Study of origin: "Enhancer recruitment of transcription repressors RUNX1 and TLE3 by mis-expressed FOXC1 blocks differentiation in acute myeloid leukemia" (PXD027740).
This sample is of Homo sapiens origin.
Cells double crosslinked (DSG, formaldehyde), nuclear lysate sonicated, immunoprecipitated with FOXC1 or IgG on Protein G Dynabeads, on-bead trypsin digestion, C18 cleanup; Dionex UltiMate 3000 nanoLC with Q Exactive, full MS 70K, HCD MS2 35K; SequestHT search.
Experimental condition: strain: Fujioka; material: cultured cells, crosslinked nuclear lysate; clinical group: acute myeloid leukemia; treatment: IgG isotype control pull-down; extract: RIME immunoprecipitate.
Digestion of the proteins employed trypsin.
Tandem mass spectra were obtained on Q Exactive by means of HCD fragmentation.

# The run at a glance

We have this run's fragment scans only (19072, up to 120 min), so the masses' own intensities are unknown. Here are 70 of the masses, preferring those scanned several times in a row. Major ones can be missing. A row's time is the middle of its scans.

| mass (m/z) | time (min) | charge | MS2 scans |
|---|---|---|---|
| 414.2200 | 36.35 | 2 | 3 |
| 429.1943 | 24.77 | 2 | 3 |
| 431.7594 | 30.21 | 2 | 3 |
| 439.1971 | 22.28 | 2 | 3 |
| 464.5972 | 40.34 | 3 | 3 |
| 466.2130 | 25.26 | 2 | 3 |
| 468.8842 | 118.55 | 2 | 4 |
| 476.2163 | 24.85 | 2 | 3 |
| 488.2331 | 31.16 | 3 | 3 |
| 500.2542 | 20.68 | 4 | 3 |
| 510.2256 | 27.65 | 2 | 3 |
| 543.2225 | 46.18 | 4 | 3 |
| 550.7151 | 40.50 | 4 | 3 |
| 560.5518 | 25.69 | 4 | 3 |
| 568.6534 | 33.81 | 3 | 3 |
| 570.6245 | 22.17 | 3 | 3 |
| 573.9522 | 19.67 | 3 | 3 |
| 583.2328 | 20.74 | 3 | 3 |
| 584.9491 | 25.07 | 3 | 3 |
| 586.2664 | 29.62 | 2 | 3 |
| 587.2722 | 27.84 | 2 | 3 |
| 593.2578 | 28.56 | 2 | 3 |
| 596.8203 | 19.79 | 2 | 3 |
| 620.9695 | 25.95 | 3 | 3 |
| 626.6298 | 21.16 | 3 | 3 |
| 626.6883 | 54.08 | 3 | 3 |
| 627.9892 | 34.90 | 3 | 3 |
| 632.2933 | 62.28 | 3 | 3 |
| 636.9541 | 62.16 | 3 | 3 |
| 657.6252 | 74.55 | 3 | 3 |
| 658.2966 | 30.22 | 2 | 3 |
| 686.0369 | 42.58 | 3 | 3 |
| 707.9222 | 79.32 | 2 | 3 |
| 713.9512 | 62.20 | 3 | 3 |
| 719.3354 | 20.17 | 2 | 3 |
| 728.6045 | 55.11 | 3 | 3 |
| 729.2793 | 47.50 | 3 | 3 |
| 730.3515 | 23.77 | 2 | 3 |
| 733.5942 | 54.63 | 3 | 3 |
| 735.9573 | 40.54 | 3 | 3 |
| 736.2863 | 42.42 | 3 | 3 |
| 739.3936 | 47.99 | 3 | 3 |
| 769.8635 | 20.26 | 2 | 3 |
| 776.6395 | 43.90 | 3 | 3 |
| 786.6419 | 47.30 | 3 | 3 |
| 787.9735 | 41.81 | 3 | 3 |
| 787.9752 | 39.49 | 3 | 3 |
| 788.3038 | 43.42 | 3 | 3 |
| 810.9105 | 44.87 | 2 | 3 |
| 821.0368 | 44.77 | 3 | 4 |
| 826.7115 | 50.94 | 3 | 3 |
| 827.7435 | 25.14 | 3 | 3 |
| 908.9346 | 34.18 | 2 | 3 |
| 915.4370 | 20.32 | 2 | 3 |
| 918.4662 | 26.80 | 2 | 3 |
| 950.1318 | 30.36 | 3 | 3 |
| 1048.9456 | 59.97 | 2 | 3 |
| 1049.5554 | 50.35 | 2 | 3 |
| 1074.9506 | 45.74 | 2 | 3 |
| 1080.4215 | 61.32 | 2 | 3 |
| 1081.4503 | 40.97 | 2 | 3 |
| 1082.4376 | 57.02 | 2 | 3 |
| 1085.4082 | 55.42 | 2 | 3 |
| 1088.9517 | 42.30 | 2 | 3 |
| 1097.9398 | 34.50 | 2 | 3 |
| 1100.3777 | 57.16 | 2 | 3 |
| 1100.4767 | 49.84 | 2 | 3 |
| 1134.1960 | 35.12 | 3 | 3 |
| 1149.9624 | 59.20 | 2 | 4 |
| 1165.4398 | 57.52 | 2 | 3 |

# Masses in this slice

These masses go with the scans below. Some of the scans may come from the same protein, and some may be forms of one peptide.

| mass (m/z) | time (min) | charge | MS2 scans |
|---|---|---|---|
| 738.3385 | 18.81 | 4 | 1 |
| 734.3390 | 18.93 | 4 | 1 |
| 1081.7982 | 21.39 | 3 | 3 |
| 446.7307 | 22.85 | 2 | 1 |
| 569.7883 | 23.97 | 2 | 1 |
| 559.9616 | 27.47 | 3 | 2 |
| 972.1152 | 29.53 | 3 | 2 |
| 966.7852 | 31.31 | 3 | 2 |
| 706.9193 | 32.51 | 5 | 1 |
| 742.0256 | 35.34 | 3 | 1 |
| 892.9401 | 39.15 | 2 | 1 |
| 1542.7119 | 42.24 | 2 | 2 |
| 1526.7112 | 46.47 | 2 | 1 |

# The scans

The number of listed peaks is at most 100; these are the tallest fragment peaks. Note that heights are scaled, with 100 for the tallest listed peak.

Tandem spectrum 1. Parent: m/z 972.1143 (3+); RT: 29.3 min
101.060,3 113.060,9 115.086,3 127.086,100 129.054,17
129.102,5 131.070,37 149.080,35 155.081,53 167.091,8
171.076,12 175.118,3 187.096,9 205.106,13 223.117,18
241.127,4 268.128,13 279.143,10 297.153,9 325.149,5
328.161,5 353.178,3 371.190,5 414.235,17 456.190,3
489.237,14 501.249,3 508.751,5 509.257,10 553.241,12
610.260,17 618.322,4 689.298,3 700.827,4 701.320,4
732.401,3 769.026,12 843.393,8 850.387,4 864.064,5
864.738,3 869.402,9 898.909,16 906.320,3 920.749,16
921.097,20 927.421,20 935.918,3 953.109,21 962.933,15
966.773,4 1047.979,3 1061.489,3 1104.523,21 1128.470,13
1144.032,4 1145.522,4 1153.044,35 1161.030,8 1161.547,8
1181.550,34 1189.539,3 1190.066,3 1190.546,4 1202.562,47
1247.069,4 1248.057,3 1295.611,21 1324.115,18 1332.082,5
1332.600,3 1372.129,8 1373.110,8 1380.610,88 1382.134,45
Top candidate: GPP[Oxidation]GPMGPP[Oxidation]GLAGPP[Oxidation]GESGREGAPGAEGSP[Oxidation]GR
Confidence: 0.70
Next best: none of these (0.30)
Protein: Collagen alpha-1(I) chain (COL1A1, P02452), if the peptide is right
Peak identities: 127.086 = a2, 1380.610 = y30(2+), 155.081 = b2, 1153.044 = y25(2+), 1181.550 = y26(2+), 1104.523 = y24(2+), 953.109 = y31(3+), 1295.611 = y28(2+), 927.421 = y20(2+), 1324.115 = y29(2+), 610.260 = b7, 920.749 = y30(3+), 898.909 = y19(2+), 962.933 = y21(2+), 489.237 = y5, 268.128 = b3, 553.241 = b6, 171.076 = int P[Oxidation]G, 297.153 = a4, 843.393 = y9, 1372.129 = y30-NH3(2+), 325.149 = b4, 328.161 = y3-NH3, 1247.069 = y27(2+), 850.387 = y18(2+), 700.827 = y15(2+), 1144.032 = y25-H2O(2+), 1047.979 = y23(2+), 1061.489 = b12, 689.298 = b8-H2O, 456.190 = int P[Oxidation]GPMG, 175.118 = y1

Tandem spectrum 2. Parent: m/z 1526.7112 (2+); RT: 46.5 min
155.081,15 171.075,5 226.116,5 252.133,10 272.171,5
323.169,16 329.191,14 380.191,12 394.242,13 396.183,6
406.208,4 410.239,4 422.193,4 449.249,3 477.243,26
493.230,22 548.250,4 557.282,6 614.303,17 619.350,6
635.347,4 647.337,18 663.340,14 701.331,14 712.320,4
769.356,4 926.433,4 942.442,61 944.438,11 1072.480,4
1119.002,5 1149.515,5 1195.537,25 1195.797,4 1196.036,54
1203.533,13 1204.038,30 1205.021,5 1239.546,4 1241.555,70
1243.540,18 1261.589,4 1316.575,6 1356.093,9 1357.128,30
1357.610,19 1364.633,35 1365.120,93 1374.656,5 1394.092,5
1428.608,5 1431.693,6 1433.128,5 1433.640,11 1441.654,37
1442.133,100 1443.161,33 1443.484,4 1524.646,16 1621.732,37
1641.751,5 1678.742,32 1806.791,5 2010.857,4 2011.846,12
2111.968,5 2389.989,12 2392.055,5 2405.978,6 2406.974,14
Top candidate: GLP[Oxidation]GPPGAPGPQGFQGPPGEP[Oxidation]GEP[Oxidation]GASGPMGPR
Confidence: 0.20
Next best: GLPGPP[Oxidation]GAPGPQGFQGPPGEP[Oxidation]GEP[Oxidation]GASGPMGPR (0.15); none of these (0.65)
Protein: Collagen alpha-1(I) chain (COL1A1, P02452), if the peptide is right
Peak identities (first sequence): 1241.555 = y13, 942.442 = y10, 1196.036 = y25(2+) M+1, 1441.654 = y31(2+), 1621.732 = y17, 1678.742 = y18, 477.243 = int PPGAPG, 1195.537 = y25(2+), 614.303 = y6, 1524.646 = y16, 323.169 = b4-H2O, 701.331 = y7, 663.340 = b8, 329.191 = y3, 380.191 = int PGPQ, 1433.640 = y31-NH3(2+) M+1, 252.133 = int GPP, 557.282 = y5, 1431.693 = b16, 226.116 = int PGA, 272.171 = y2, 1374.656 = b15, 1433.128 = y31-NH3(2+), 1806.791 = y19, 2010.857 = y21, 635.347 = a8

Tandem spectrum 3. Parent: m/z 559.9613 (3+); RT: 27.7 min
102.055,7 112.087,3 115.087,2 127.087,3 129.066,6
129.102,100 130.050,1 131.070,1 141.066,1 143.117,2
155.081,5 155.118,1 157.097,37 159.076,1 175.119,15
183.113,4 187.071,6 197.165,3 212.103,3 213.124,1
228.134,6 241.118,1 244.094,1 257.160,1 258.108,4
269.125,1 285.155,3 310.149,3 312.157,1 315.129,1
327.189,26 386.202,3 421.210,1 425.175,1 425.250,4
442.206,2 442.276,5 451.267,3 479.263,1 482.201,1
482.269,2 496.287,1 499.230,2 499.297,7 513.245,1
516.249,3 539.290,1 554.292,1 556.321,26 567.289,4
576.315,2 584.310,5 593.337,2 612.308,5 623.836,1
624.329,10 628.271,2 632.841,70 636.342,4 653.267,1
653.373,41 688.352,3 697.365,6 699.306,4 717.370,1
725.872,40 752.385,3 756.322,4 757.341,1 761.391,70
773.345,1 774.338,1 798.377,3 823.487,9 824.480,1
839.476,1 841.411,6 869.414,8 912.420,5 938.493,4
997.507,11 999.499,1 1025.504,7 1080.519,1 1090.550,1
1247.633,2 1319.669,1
Top candidate: AGVGEGGGGGGRLGHGRAR
Confidence: 0.99
Protein: Inactive phospholipase C-like protein 2 (PLCL2, Q9UPR0)
Peak identities: 632.841 = y14(2+), 725.872 = y16(2+), 327.189 = y6(2+), 175.119 = y1, 624.329 = y14-NH3(2+), 1025.504 = b13, 102.055 = imm. E, 228.134 = b3, 697.365 = y15(2+), 129.066 = b2, 912.420 = b12, 636.342 = y6-NH3, 756.322 = b11, 699.306 = b10, 688.352 = y15-H2O(2+), 752.385 = b18(2+), 112.087 = imm. R-NH3, 285.155 = b4, 1247.633 = y14-NH3, 554.292 = prec-NH3(3+), 244.094 = int GEG, 717.370 = y16-NH3(2+), 257.160 = a4

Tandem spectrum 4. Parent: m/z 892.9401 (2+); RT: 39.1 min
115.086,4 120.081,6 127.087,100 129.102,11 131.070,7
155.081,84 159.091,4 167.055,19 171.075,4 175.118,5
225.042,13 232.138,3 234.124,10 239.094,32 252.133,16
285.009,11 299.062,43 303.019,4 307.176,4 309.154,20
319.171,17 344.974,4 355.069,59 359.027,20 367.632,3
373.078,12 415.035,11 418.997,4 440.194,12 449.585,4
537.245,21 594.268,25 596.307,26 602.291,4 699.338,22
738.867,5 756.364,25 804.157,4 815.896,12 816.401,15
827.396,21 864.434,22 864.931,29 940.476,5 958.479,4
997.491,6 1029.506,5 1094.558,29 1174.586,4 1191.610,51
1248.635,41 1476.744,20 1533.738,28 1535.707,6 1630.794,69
Top candidate: GPPGPMGPPGLAGPPGESGR
Confidence: 0.99
Protein: Collagen alpha-1(I) chain (COL1A1, P02452)
Peak identities: 127.087 = a2, 155.081 = b2, 1630.794 = y18, 1191.610 = y13, 1248.635 = y14, 864.931 = y19(2+) M+1, 1094.558 = y12, 1533.738 = y17, 596.307 = y13(2+), 756.364 = y8, 594.268 = b7, 699.338 = y7, 864.434 = y19(2+), 537.245 = b6, 827.396 = y9, 1476.744 = y16, 309.154 = b4, 319.171 = y3, 252.133 = b3, 816.401 = y18(2+) M+1, 440.194 = int PGPMG, 815.896 = y18(2+), 234.124 = b3-H2O, 1535.707 = b18-H2O, 997.491 = y11, 738.867 = y16(2+), 1029.506 = b12, 940.476 = y10, 175.118 = y1, 602.291 = y6, 1174.586 = y13-NH3, 958.479 = b11, 232.138 = y2

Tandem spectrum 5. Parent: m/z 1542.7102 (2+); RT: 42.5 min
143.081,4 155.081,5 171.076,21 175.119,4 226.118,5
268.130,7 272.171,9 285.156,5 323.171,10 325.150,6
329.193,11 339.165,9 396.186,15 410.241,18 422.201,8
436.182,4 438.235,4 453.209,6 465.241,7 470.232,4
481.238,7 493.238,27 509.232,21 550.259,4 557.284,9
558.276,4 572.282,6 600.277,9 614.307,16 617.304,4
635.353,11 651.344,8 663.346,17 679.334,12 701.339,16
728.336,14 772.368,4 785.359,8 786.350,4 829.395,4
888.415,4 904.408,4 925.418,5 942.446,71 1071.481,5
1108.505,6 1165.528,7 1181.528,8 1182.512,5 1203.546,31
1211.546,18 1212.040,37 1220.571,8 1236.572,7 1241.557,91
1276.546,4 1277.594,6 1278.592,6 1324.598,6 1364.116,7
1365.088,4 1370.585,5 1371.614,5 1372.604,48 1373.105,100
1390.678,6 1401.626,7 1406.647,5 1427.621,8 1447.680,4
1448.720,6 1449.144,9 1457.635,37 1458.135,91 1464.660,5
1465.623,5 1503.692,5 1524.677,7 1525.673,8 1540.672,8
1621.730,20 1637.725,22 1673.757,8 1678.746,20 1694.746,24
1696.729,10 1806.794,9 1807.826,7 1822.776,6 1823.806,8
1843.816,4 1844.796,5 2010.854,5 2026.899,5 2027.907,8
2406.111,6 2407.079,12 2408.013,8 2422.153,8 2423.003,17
Top candidate: GLP[Oxidation]GPPGAP[Oxidation]GPQGFQGPP[Oxidation]GEP[Oxidation]GEP[Oxidation]GASGPMGPR
Confidence: 0.50
Next best: GLP[Oxidation]GPP[Oxidation]GAPGPQGFQGPP[Oxidation]GEP[Oxidation]GEP[Oxidation]GASGPMGPR (0.15); none of these (0.35)
Protein: Collagen alpha-1(I) chain (COL1A1, P02452), if the peptide is right
Peak identities (first sequence): 1373.105 = y29(2+) M+1, 1241.557 = y13, 1458.135 = y31(2+) M+1, 942.446 = y10, 1372.604 = y29(2+), 1457.635 = y31(2+), 1212.040 = y25(2+) M+1, 493.238 = int P[Oxidation]GPPGA, 1694.746 = y18, 1637.725 = y17, 1211.546 = y25(2+), 410.241 = a5, 663.346 = b8, 614.307 = y6, 701.339 = y7, 396.186 = int P[Oxidation]GPQ, 329.193 = y3, 635.353 = a8, 323.171 = b4-H2O, 600.277 = int P[Oxidation]GPQGF, 339.165 = int PGAP[Oxidation], 557.284 = y5, 1449.144 = y31-NH3(2+), 272.171 = y2, 422.201 = int P[Oxidation]GPPG, 1540.672 = y16, 1427.621 = y15, 2027.907 = y21 M+1, 1364.116 = y29-NH3(2+), 268.130 = int P[Oxidation]GP, 325.150 = int GPP[Oxidation]G, 1390.678 = b15, 453.209 = int P[Oxidation]GPQG, 1822.776 = y19, 2026.899 = y21, 226.118 = int PGA, 1370.585 = y14, 925.418 = y10-NH3, 1071.481 = y11, 438.235 = b5, 175.119 = y1, 1447.680 = b16, 829.395 = y9, 772.368 = y8

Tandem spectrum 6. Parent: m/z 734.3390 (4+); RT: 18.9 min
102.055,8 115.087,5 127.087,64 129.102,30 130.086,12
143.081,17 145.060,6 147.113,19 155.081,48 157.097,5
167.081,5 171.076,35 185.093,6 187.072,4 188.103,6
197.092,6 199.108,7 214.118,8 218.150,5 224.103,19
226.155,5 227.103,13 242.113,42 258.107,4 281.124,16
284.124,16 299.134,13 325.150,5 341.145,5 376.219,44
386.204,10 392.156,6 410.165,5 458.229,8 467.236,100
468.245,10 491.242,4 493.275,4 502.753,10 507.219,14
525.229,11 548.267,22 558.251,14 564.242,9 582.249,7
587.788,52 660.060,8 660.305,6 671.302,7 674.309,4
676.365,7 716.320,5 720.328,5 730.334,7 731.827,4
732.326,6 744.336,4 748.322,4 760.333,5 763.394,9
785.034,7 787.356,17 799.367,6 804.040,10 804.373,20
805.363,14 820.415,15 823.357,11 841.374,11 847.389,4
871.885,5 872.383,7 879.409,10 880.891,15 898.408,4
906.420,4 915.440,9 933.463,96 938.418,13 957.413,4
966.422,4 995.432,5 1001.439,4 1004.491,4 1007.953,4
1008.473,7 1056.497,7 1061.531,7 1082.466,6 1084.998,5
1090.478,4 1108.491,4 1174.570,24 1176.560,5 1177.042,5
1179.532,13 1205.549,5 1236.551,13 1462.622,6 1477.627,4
Top candidate: GPSGPQGP[Oxidation]GGP[Oxidation]P[Oxidation]GPKGNSGEP[Oxidation]GAP[Oxidation]GSKGDTGAK
Confidence: 0.35
Next best: GPSGPQGP[Oxidation]GGPP[Oxidation]GP[Oxidation]KGNSGEP[Oxidation]GAP[Oxidation]GSKGDTGAK (0.35); none of these (0.30)
Protein: Collagen alpha-1(I) chain (COL1A1, P02452), if the peptide is right
Peak identities (first sequence): 467.236 = y10(2+), 933.463 = y10, 127.087 = a2, 587.788 = y13(2+), 155.081 = b2, 376.219 = y4, 242.113 = b3, 171.076 = int GP[Oxidation], 129.102 = y1-H2O, 1174.570 = y13, 548.267 = y6, 804.373 = y27(3+), 224.103 = b3-H2O, 147.113 = y1, 143.081 = int GP[Oxidation]-CO, 284.124 = int GP[Oxidation]P[Oxidation], 281.124 = b4-H2O, 820.415 = y9, 880.891 = b20(2+), 558.251 = int P[Oxidation]GSKGD, 507.219 = b6-NH3, 227.103 = int P[Oxidation]P[Oxidation], 299.134 = b4, 130.086 = y1-NH3, 879.409 = y29(3+), 502.753 = y11(2+), 386.204 = int P[Oxidation]GSK, 564.242 = b7-NH3, 763.394 = y8, 458.229 = y10-H2O(2+), 214.118 = a3, 102.055 = imm. E, 872.383 = b20-NH3(2+), 199.108 = int P[Oxidation]P[Oxidation]-CO, 1061.531 = y12, 676.365 = y7, 185.093 = int PS, 145.060 = int SG, 218.150 = y2, 871.885 = b20-H2O(2+), 226.155 = int PK, 157.097 = int PS-CO, 167.081 = int PS-H2O, 341.145 = int P[Oxidation]GGP[Oxidation], 1004.491 = y11, 957.413 = b22-NH3(2+), 491.242 = y5, 258.107 = int P[Oxidation]GS, 1001.439 = b23(2+), 187.072 = int GE

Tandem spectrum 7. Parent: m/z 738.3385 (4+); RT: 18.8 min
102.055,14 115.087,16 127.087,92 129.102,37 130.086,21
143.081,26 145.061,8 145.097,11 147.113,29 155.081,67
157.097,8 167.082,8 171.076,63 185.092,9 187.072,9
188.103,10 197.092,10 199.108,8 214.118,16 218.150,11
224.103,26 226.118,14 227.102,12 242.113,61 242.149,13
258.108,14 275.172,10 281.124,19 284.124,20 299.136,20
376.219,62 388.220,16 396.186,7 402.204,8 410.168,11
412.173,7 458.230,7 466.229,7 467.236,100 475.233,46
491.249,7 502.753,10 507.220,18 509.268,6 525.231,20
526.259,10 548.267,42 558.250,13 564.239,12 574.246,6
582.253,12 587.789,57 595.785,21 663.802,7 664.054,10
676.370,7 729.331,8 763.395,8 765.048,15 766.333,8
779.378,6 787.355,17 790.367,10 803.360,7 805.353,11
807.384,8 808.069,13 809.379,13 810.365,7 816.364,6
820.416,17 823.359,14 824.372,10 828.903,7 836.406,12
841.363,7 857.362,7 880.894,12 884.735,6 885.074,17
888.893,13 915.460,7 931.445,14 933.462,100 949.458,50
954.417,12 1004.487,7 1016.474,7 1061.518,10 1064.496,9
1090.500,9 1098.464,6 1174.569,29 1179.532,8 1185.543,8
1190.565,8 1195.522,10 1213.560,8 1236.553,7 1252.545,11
Top candidate: GPSGPQGP[Oxidation]GGP[Oxidation]P[Oxidation]GP[Oxidation]KGNSGEP[Oxidation]GAP[Oxidation]GSKGDTGAK
Confidence: 0.65
Next best: none of these (0.35)
Protein: Collagen alpha-1(I) chain (COL1A1, P02452), if the peptide is right
Peak identities: 467.236 = y10(2+), 933.462 = y10, 127.087 = a2, 155.081 = b2, 171.076 = int GP[Oxidation], 376.219 = y4, 242.113 = b3, 587.789 = y13(2+), 548.267 = y6, 129.102 = y1-H2O, 1174.569 = y13, 147.113 = y1, 224.103 = b3-H2O, 143.081 = int GP[Oxidation]-CO, 130.086 = y1-NH3, 284.124 = int GP[Oxidation]P[Oxidation], 299.136 = b4, 281.124 = b4-H2O, 507.220 = b6-NH3, 787.355 = b18-NH3(2+), 820.416 = y9, 885.074 = y29(3+) M+1, 214.118 = a3, 102.055 = imm. E, 226.118 = int PQ, 258.108 = int P[Oxidation]GS, 888.893 = b20(2+), 242.149 = int P[Oxidation]K, 558.250 = int P[Oxidation]GSKGD, 564.239 = b7-NH3, 227.102 = int P[Oxidation]P[Oxidation], 218.150 = y2, 502.753 = y11(2+), 275.172 = y3, 824.372 = b19(2+), 1061.518 = y12, 187.072 = int GE, 185.092 = int PS, 1185.543 = y26(2+), 763.395 = y8, 199.108 = int P[Oxidation]P[Oxidation]-CO, 167.082 = int PS-H2O, 157.097 = int PS-CO, 145.061 = int SG, 915.460 = y10-H2O, 491.249 = y5, 396.186 = b5, 458.230 = y10-H2O(2+), 884.735 = y29(3+)

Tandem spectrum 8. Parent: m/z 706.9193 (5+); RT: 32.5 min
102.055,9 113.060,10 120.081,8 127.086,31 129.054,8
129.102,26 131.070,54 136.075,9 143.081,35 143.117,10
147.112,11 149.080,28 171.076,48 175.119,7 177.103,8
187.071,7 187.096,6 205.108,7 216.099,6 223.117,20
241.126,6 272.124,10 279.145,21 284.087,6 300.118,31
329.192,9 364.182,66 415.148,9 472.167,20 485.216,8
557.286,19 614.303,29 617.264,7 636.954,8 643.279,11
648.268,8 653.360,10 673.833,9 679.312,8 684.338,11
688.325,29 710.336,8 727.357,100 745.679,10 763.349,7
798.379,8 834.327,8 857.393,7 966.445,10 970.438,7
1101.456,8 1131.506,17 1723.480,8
Top candidate: none found

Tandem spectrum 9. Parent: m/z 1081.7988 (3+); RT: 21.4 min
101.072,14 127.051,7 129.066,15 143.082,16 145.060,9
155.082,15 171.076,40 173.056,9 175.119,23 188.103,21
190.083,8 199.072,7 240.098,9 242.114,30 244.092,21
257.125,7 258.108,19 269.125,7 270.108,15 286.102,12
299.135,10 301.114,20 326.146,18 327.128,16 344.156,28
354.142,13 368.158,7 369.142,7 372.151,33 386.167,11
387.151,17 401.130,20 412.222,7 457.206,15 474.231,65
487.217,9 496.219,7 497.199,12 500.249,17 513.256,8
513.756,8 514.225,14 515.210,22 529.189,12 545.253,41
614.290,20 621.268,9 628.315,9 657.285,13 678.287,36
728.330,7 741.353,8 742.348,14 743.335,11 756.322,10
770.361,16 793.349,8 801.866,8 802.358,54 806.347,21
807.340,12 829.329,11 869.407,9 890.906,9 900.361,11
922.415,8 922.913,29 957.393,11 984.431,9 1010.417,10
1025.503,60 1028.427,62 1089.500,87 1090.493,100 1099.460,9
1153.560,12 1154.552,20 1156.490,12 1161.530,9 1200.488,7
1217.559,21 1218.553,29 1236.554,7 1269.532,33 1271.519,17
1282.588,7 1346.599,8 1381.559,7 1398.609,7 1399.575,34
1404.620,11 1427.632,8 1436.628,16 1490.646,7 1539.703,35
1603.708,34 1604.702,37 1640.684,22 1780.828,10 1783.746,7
Top candidate: no peptide assigned

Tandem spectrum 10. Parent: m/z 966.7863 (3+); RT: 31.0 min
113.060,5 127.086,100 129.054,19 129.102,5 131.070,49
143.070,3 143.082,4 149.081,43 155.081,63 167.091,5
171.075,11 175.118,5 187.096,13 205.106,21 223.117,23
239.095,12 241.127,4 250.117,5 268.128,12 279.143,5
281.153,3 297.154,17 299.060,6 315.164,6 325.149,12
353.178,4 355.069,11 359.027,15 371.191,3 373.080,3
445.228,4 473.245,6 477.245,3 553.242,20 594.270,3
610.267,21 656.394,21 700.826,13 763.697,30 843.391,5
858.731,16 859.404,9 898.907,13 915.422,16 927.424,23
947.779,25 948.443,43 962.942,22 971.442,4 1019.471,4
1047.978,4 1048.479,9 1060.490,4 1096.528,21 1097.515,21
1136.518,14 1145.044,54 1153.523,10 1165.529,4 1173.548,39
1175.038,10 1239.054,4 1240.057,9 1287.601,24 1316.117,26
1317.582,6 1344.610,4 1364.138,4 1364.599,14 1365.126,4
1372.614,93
Against scan 4, this peptide measures about 1113.47 Da heavier. The peaks in common include scan 4's b2 and y1. Moved by the same mass, divided by the ion's charge: that scan's y18(2+) to 1372.614 (y30(2+) here).
Top candidate: GPP[Oxidation]GPMGPPGLAGPP[Oxidation]GESGREGAP[Oxidation]GAEGSPGR
Confidence: 0.65
Next best: none of these (0.35)
Protein: Collagen alpha-1(I) chain (COL1A1, P02452), if the peptide is right
Peak identities: 127.086 = a2, 1372.614 = y30(2+), 155.081 = b2, 1145.044 = y25(2+), 1173.548 = y26(2+), 1316.117 = y29(2+), 947.779 = y31(3+), 1287.601 = y28(2+), 927.424 = y20(2+), 962.942 = y21(2+), 1096.528 = y24(2+), 610.267 = b7, 553.242 = b6, 297.154 = a4, 915.422 = y30(3+), 1136.518 = y25-NH3(2+), 898.907 = y19(2+), 700.826 = y15(2+), 268.128 = b3, 325.149 = b4, 171.075 = int P[Oxidation]G, 1048.479 = y23(2+) M+1, 473.245 = y5, 250.117 = b3-H2O, 843.391 = y9, 175.118 = y1, 1019.471 = y22(2+), 1239.054 = y27(2+), 971.442 = y11, 1364.138 = y30-NH3(2+), 1047.978 = y23(2+), 143.082 = int P[Oxidation]G-CO

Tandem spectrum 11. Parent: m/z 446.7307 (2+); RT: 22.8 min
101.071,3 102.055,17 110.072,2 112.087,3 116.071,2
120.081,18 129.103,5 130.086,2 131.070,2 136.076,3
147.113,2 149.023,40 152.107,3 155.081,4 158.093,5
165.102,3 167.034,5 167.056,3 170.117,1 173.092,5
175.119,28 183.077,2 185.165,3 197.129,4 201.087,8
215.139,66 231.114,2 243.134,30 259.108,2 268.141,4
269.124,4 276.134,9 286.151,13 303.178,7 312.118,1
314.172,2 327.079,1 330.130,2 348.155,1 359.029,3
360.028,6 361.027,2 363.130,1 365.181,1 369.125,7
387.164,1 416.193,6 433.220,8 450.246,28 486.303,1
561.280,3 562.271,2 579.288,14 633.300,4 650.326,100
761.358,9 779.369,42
Top candidate: LEAEFQR
Confidence: 0.99
Protein: Receptor-type tyrosine-protein phosphatase C (PTPRC, P08575)
Peak identities: 650.326 = y5, 215.139 = a2, 779.369 = y6, 243.134 = b2, 450.246 = y3, 175.119 = y1, 120.081 = imm. F, 102.055 = imm. E, 579.288 = y4, 286.151 = y2-NH3, 761.358 = y6-H2O, 276.134 = int FQ, 201.087 = int EA, 433.220 = y3-NH3, 303.178 = y2, 173.092 = int EA-CO, 158.093 = y1-NH3, 633.300 = y5-NH3, 101.071 = imm. Q, 561.280 = y4-H2O, 112.087 = imm. R-NH3, 183.077 = int EA-H2O, 330.130 = int EAE, 314.172 = b3, 312.118 = int EAE-H2O, 348.155 = int AEF

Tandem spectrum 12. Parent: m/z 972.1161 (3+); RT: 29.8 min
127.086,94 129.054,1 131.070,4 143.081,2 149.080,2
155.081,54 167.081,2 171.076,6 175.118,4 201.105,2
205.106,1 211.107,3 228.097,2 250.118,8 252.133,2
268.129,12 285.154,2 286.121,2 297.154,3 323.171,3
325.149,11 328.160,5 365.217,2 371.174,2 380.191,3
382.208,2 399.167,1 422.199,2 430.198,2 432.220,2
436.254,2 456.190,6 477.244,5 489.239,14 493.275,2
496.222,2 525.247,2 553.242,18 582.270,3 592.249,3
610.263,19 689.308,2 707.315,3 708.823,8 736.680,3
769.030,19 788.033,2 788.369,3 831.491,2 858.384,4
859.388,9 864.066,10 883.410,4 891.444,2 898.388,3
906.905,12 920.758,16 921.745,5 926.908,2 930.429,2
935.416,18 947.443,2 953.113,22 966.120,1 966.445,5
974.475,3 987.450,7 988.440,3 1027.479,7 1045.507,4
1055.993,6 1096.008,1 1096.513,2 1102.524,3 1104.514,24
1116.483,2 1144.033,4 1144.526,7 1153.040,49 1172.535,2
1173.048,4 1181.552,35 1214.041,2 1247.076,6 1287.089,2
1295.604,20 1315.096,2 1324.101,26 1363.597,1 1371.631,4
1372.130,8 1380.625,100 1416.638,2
Compared with scan 4, the neutral mass is about 1129.46 Da heavier. Recurring here: that scan's b2 and y1. Moved by the same mass, divided by the ion's charge: scan 4's y18(2+) to 1380.625 (y30(2+) here).
Top candidate: GPP[Oxidation]GPMGPPGLAGPP[Oxidation]GESGREGAP[Oxidation]GAEGSP[Oxidation]GR
Confidence: 0.75
Next best: none of these (0.25)
Protein: Collagen alpha-1(I) chain (COL1A1, P02452), if the peptide is right
Peak identities: 1380.625 = y30(2+), 127.086 = a2, 155.081 = b2, 1153.040 = y25(2+), 1181.552 = y26(2+), 1324.101 = y29(2+), 1104.514 = y24(2+), 953.113 = y31(3+), 1295.604 = y28(2+), 610.263 = b7, 935.416 = y20(2+), 553.242 = b6, 920.758 = y30(3+), 489.239 = y5, 906.905 = y19(2+), 268.129 = b3, 325.149 = b4, 859.388 = y9, 250.118 = b3-H2O, 1372.130 = y30-NH3(2+), 708.823 = y15(2+), 1144.526 = y25-NH3(2+), 1027.479 = y22(2+), 987.450 = y11, 171.076 = int P[Oxidation]G, 1247.076 = y27(2+), 456.190 = int P[Oxidation]GPMG, 1055.993 = y23(2+), 328.160 = y3-NH3, 966.445 = prec-NH3(3+), 858.384 = y18(2+), 175.118 = y1, 1173.048 = y26-NH3(2+), 1045.507 = b12, 1144.033 = y25-H2O(2+), 1371.631 = y30-H2O(2+), 898.388 = y19-NH3(2+), 1102.524 = b13, 707.315 = b8, 582.270 = a7, 211.107 = int PP[Oxidation], 974.475 = b11, 592.249 = b7-H2O, 297.154 = a4, 1172.535 = y26-H2O(2+), 1116.483 = y12, 493.275 = int PPGLAG, 252.133 = int GPP, 1287.089 = y28-NH3(2+), 496.222 = int PP[Oxidation]GPM, 1096.513 = y24-NH3(2+) M+1, 1416.638 = y15, 689.308 = y7, 926.908 = y20-NH3(2+), 143.081 = int P[Oxidation]G-CO, 525.247 = a6, 286.121 = int GPM, 365.217 = int PPGL, 422.199 = b5, 430.198 = y9(2+), 1315.096 = y29-H2O(2+), 436.254 = int PPGLA, 930.429 = y10, 432.220 = y4, 399.167 = int P[Oxidation]GPM, 1096.008 = y24-NH3(2+), 966.120 = prec-H2O(3+)

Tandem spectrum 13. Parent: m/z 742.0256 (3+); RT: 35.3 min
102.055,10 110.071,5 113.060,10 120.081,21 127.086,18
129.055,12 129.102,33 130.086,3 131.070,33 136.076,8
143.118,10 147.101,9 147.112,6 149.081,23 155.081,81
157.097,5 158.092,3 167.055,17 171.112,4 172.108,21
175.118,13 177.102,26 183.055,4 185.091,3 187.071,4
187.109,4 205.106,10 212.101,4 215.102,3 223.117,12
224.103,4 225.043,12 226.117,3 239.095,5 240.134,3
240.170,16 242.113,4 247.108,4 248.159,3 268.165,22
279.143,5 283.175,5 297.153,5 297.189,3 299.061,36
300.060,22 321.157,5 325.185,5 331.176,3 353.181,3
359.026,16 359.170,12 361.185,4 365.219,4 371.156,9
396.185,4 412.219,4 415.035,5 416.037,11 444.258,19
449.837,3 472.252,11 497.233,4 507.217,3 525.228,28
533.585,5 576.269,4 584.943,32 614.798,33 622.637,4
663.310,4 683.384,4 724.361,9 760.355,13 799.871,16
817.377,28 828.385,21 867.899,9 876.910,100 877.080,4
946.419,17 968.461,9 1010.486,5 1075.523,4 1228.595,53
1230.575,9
Top candidate: GFPGLPGPSGEPGKQ[Deamidated]GPSGASGER
Confidence: 0.99
Protein: Collagen alpha-1(I) chain (COL1A1, P02452)
Peak identities: 876.910 = y19(2+), 1228.595 = y13, 614.798 = y13(2+), 817.377 = y9, 525.228 = int PGPSGE, 177.102 = a2, 268.165 = int PGL, 828.385 = y18(2+), 120.081 = imm. F, 444.258 = a5, 946.419 = y10, 799.871 = y17(2+), 175.118 = y1, 760.355 = y8, 359.170 = b4, 472.252 = b5, 102.055 = imm. E, 371.156 = int PSGE, 867.899 = y19-H2O(2+), 325.185 = int GLPG, 1010.486 = y22(2+), 283.175 = int PGK, 396.185 = int PGPSG, 1075.523 = b12-H2O, 412.219 = int EPGK, 224.103 = int GPS-H2O, 576.269 = y6, 663.310 = y7, 242.113 = int GPS, 361.185 = y3, 365.219 = int PGLP, 158.092 = y1-NH3, 331.176 = a4

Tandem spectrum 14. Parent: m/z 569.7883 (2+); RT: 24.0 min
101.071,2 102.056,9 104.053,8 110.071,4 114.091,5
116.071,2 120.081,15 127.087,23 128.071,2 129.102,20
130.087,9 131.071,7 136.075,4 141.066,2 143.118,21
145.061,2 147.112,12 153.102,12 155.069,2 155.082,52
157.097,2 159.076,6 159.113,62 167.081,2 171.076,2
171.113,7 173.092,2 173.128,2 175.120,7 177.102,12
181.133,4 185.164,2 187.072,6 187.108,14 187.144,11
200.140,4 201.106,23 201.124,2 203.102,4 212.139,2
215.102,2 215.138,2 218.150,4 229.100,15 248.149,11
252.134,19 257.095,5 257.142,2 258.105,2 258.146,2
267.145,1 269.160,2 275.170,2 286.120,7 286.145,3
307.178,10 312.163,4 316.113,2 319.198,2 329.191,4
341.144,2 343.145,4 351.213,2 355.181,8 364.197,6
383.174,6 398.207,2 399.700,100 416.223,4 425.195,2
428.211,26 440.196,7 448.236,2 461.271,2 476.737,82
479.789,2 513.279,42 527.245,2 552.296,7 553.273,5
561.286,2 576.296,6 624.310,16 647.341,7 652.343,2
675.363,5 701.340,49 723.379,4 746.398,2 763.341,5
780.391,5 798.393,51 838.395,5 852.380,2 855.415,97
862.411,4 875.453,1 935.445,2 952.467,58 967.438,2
Top candidate: SVPGPMGPSGPR
Confidence: 0.99
Protein: Collagen alpha-1(I) chain (COL1A1, P02452)
Peak identities: 399.700 = y8(2+), 855.415 = y9, 476.737 = y10(2+), 159.113 = a2, 952.467 = y10, 155.082 = int PG, 798.393 = y8, 701.340 = y7, 513.279 = y5, 428.211 = y9(2+), 201.106 = int PM-CO, 127.087 = int PG-CO, 252.134 = int PGP, 229.100 = int PM, 187.108 = b2, 104.053 = imm. M, 440.196 = int PGPMG, 175.120 = y1, 286.120 = int GPM, 383.174 = int PGPM, 553.273 = y6-NH3, 838.395 = y9-NH3, 343.145 = int GPMG, 312.163 = y3-NH3, 416.223 = y4, 329.191 = y3, 935.445 = y10-NH3, 145.061 = int SG

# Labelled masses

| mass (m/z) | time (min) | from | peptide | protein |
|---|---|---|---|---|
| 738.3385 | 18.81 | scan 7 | GPSGPQGP[Oxidation]GGP[Oxidation]P[Oxidation]GP[Oxidation]KGNSGEP[Oxidation]GAP[Oxidation]GSKGDTGAK (uncertain) | COL1A1, if the peptide is right |
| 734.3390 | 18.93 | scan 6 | GPSGPQGP[Oxidation]GGP[Oxidation]P[Oxidation]GPKGNSGEP[Oxidation]GAP[Oxidation]GSKGDTGAK (only a guess) | COL1A1, if the peptide is right |
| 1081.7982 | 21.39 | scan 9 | unknown | - |
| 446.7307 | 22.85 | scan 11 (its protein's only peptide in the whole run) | LEAEFQR | PTPRC (rests on one peptide) |
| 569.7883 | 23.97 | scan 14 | SVPGPMGPSGPR | COL1A1 |
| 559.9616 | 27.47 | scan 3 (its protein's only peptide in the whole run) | AGVGEGGGGGGRLGHGRAR | PLCL2 (rests on one peptide) |
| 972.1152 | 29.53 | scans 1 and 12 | GPP[Oxidation]GPMGPPGLAGPP[Oxidation]GESGREGAP[Oxidation]GAEGSP[Oxidation]GR (uncertain) | COL1A1, if the peptide is right |
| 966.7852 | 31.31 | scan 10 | GPP[Oxidation]GPMGPPGLAGPP[Oxidation]GESGREGAP[Oxidation]GAEGSPGR (uncertain) | COL1A1, if the peptide is right |
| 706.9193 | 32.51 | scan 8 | unknown | - |
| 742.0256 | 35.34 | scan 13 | GFPGLPGPSGEPGKQ[Deamidated]GPSGASGER | COL1A1 |
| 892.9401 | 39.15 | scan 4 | GPPGPMGPPGLAGPPGESGR | COL1A1 |
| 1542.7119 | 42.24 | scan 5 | GLP[Oxidation]GPPGAP[Oxidation]GPQGFQGPP[Oxidation]GEP[Oxidation]GEP[Oxidation]GASGPMGPR (uncertain) | COL1A1, if the peptide is right |
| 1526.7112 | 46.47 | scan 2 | GLP[Oxidation]GPPGAPGPQGFQGPPGEP[Oxidation]GEP[Oxidation]GASGPMGPR (only a guess) | COL1A1, if the peptide is right |

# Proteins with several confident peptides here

- Scans 4, 13 and 14: 3 peptides of Collagen alpha-1(I) chain (COL1A1, P02452). These scans cover residues 176-187 and 971-1014 of its 1464 residues. Scans 1, 2, 5, 6, 7, 10 and 12 may belong here too.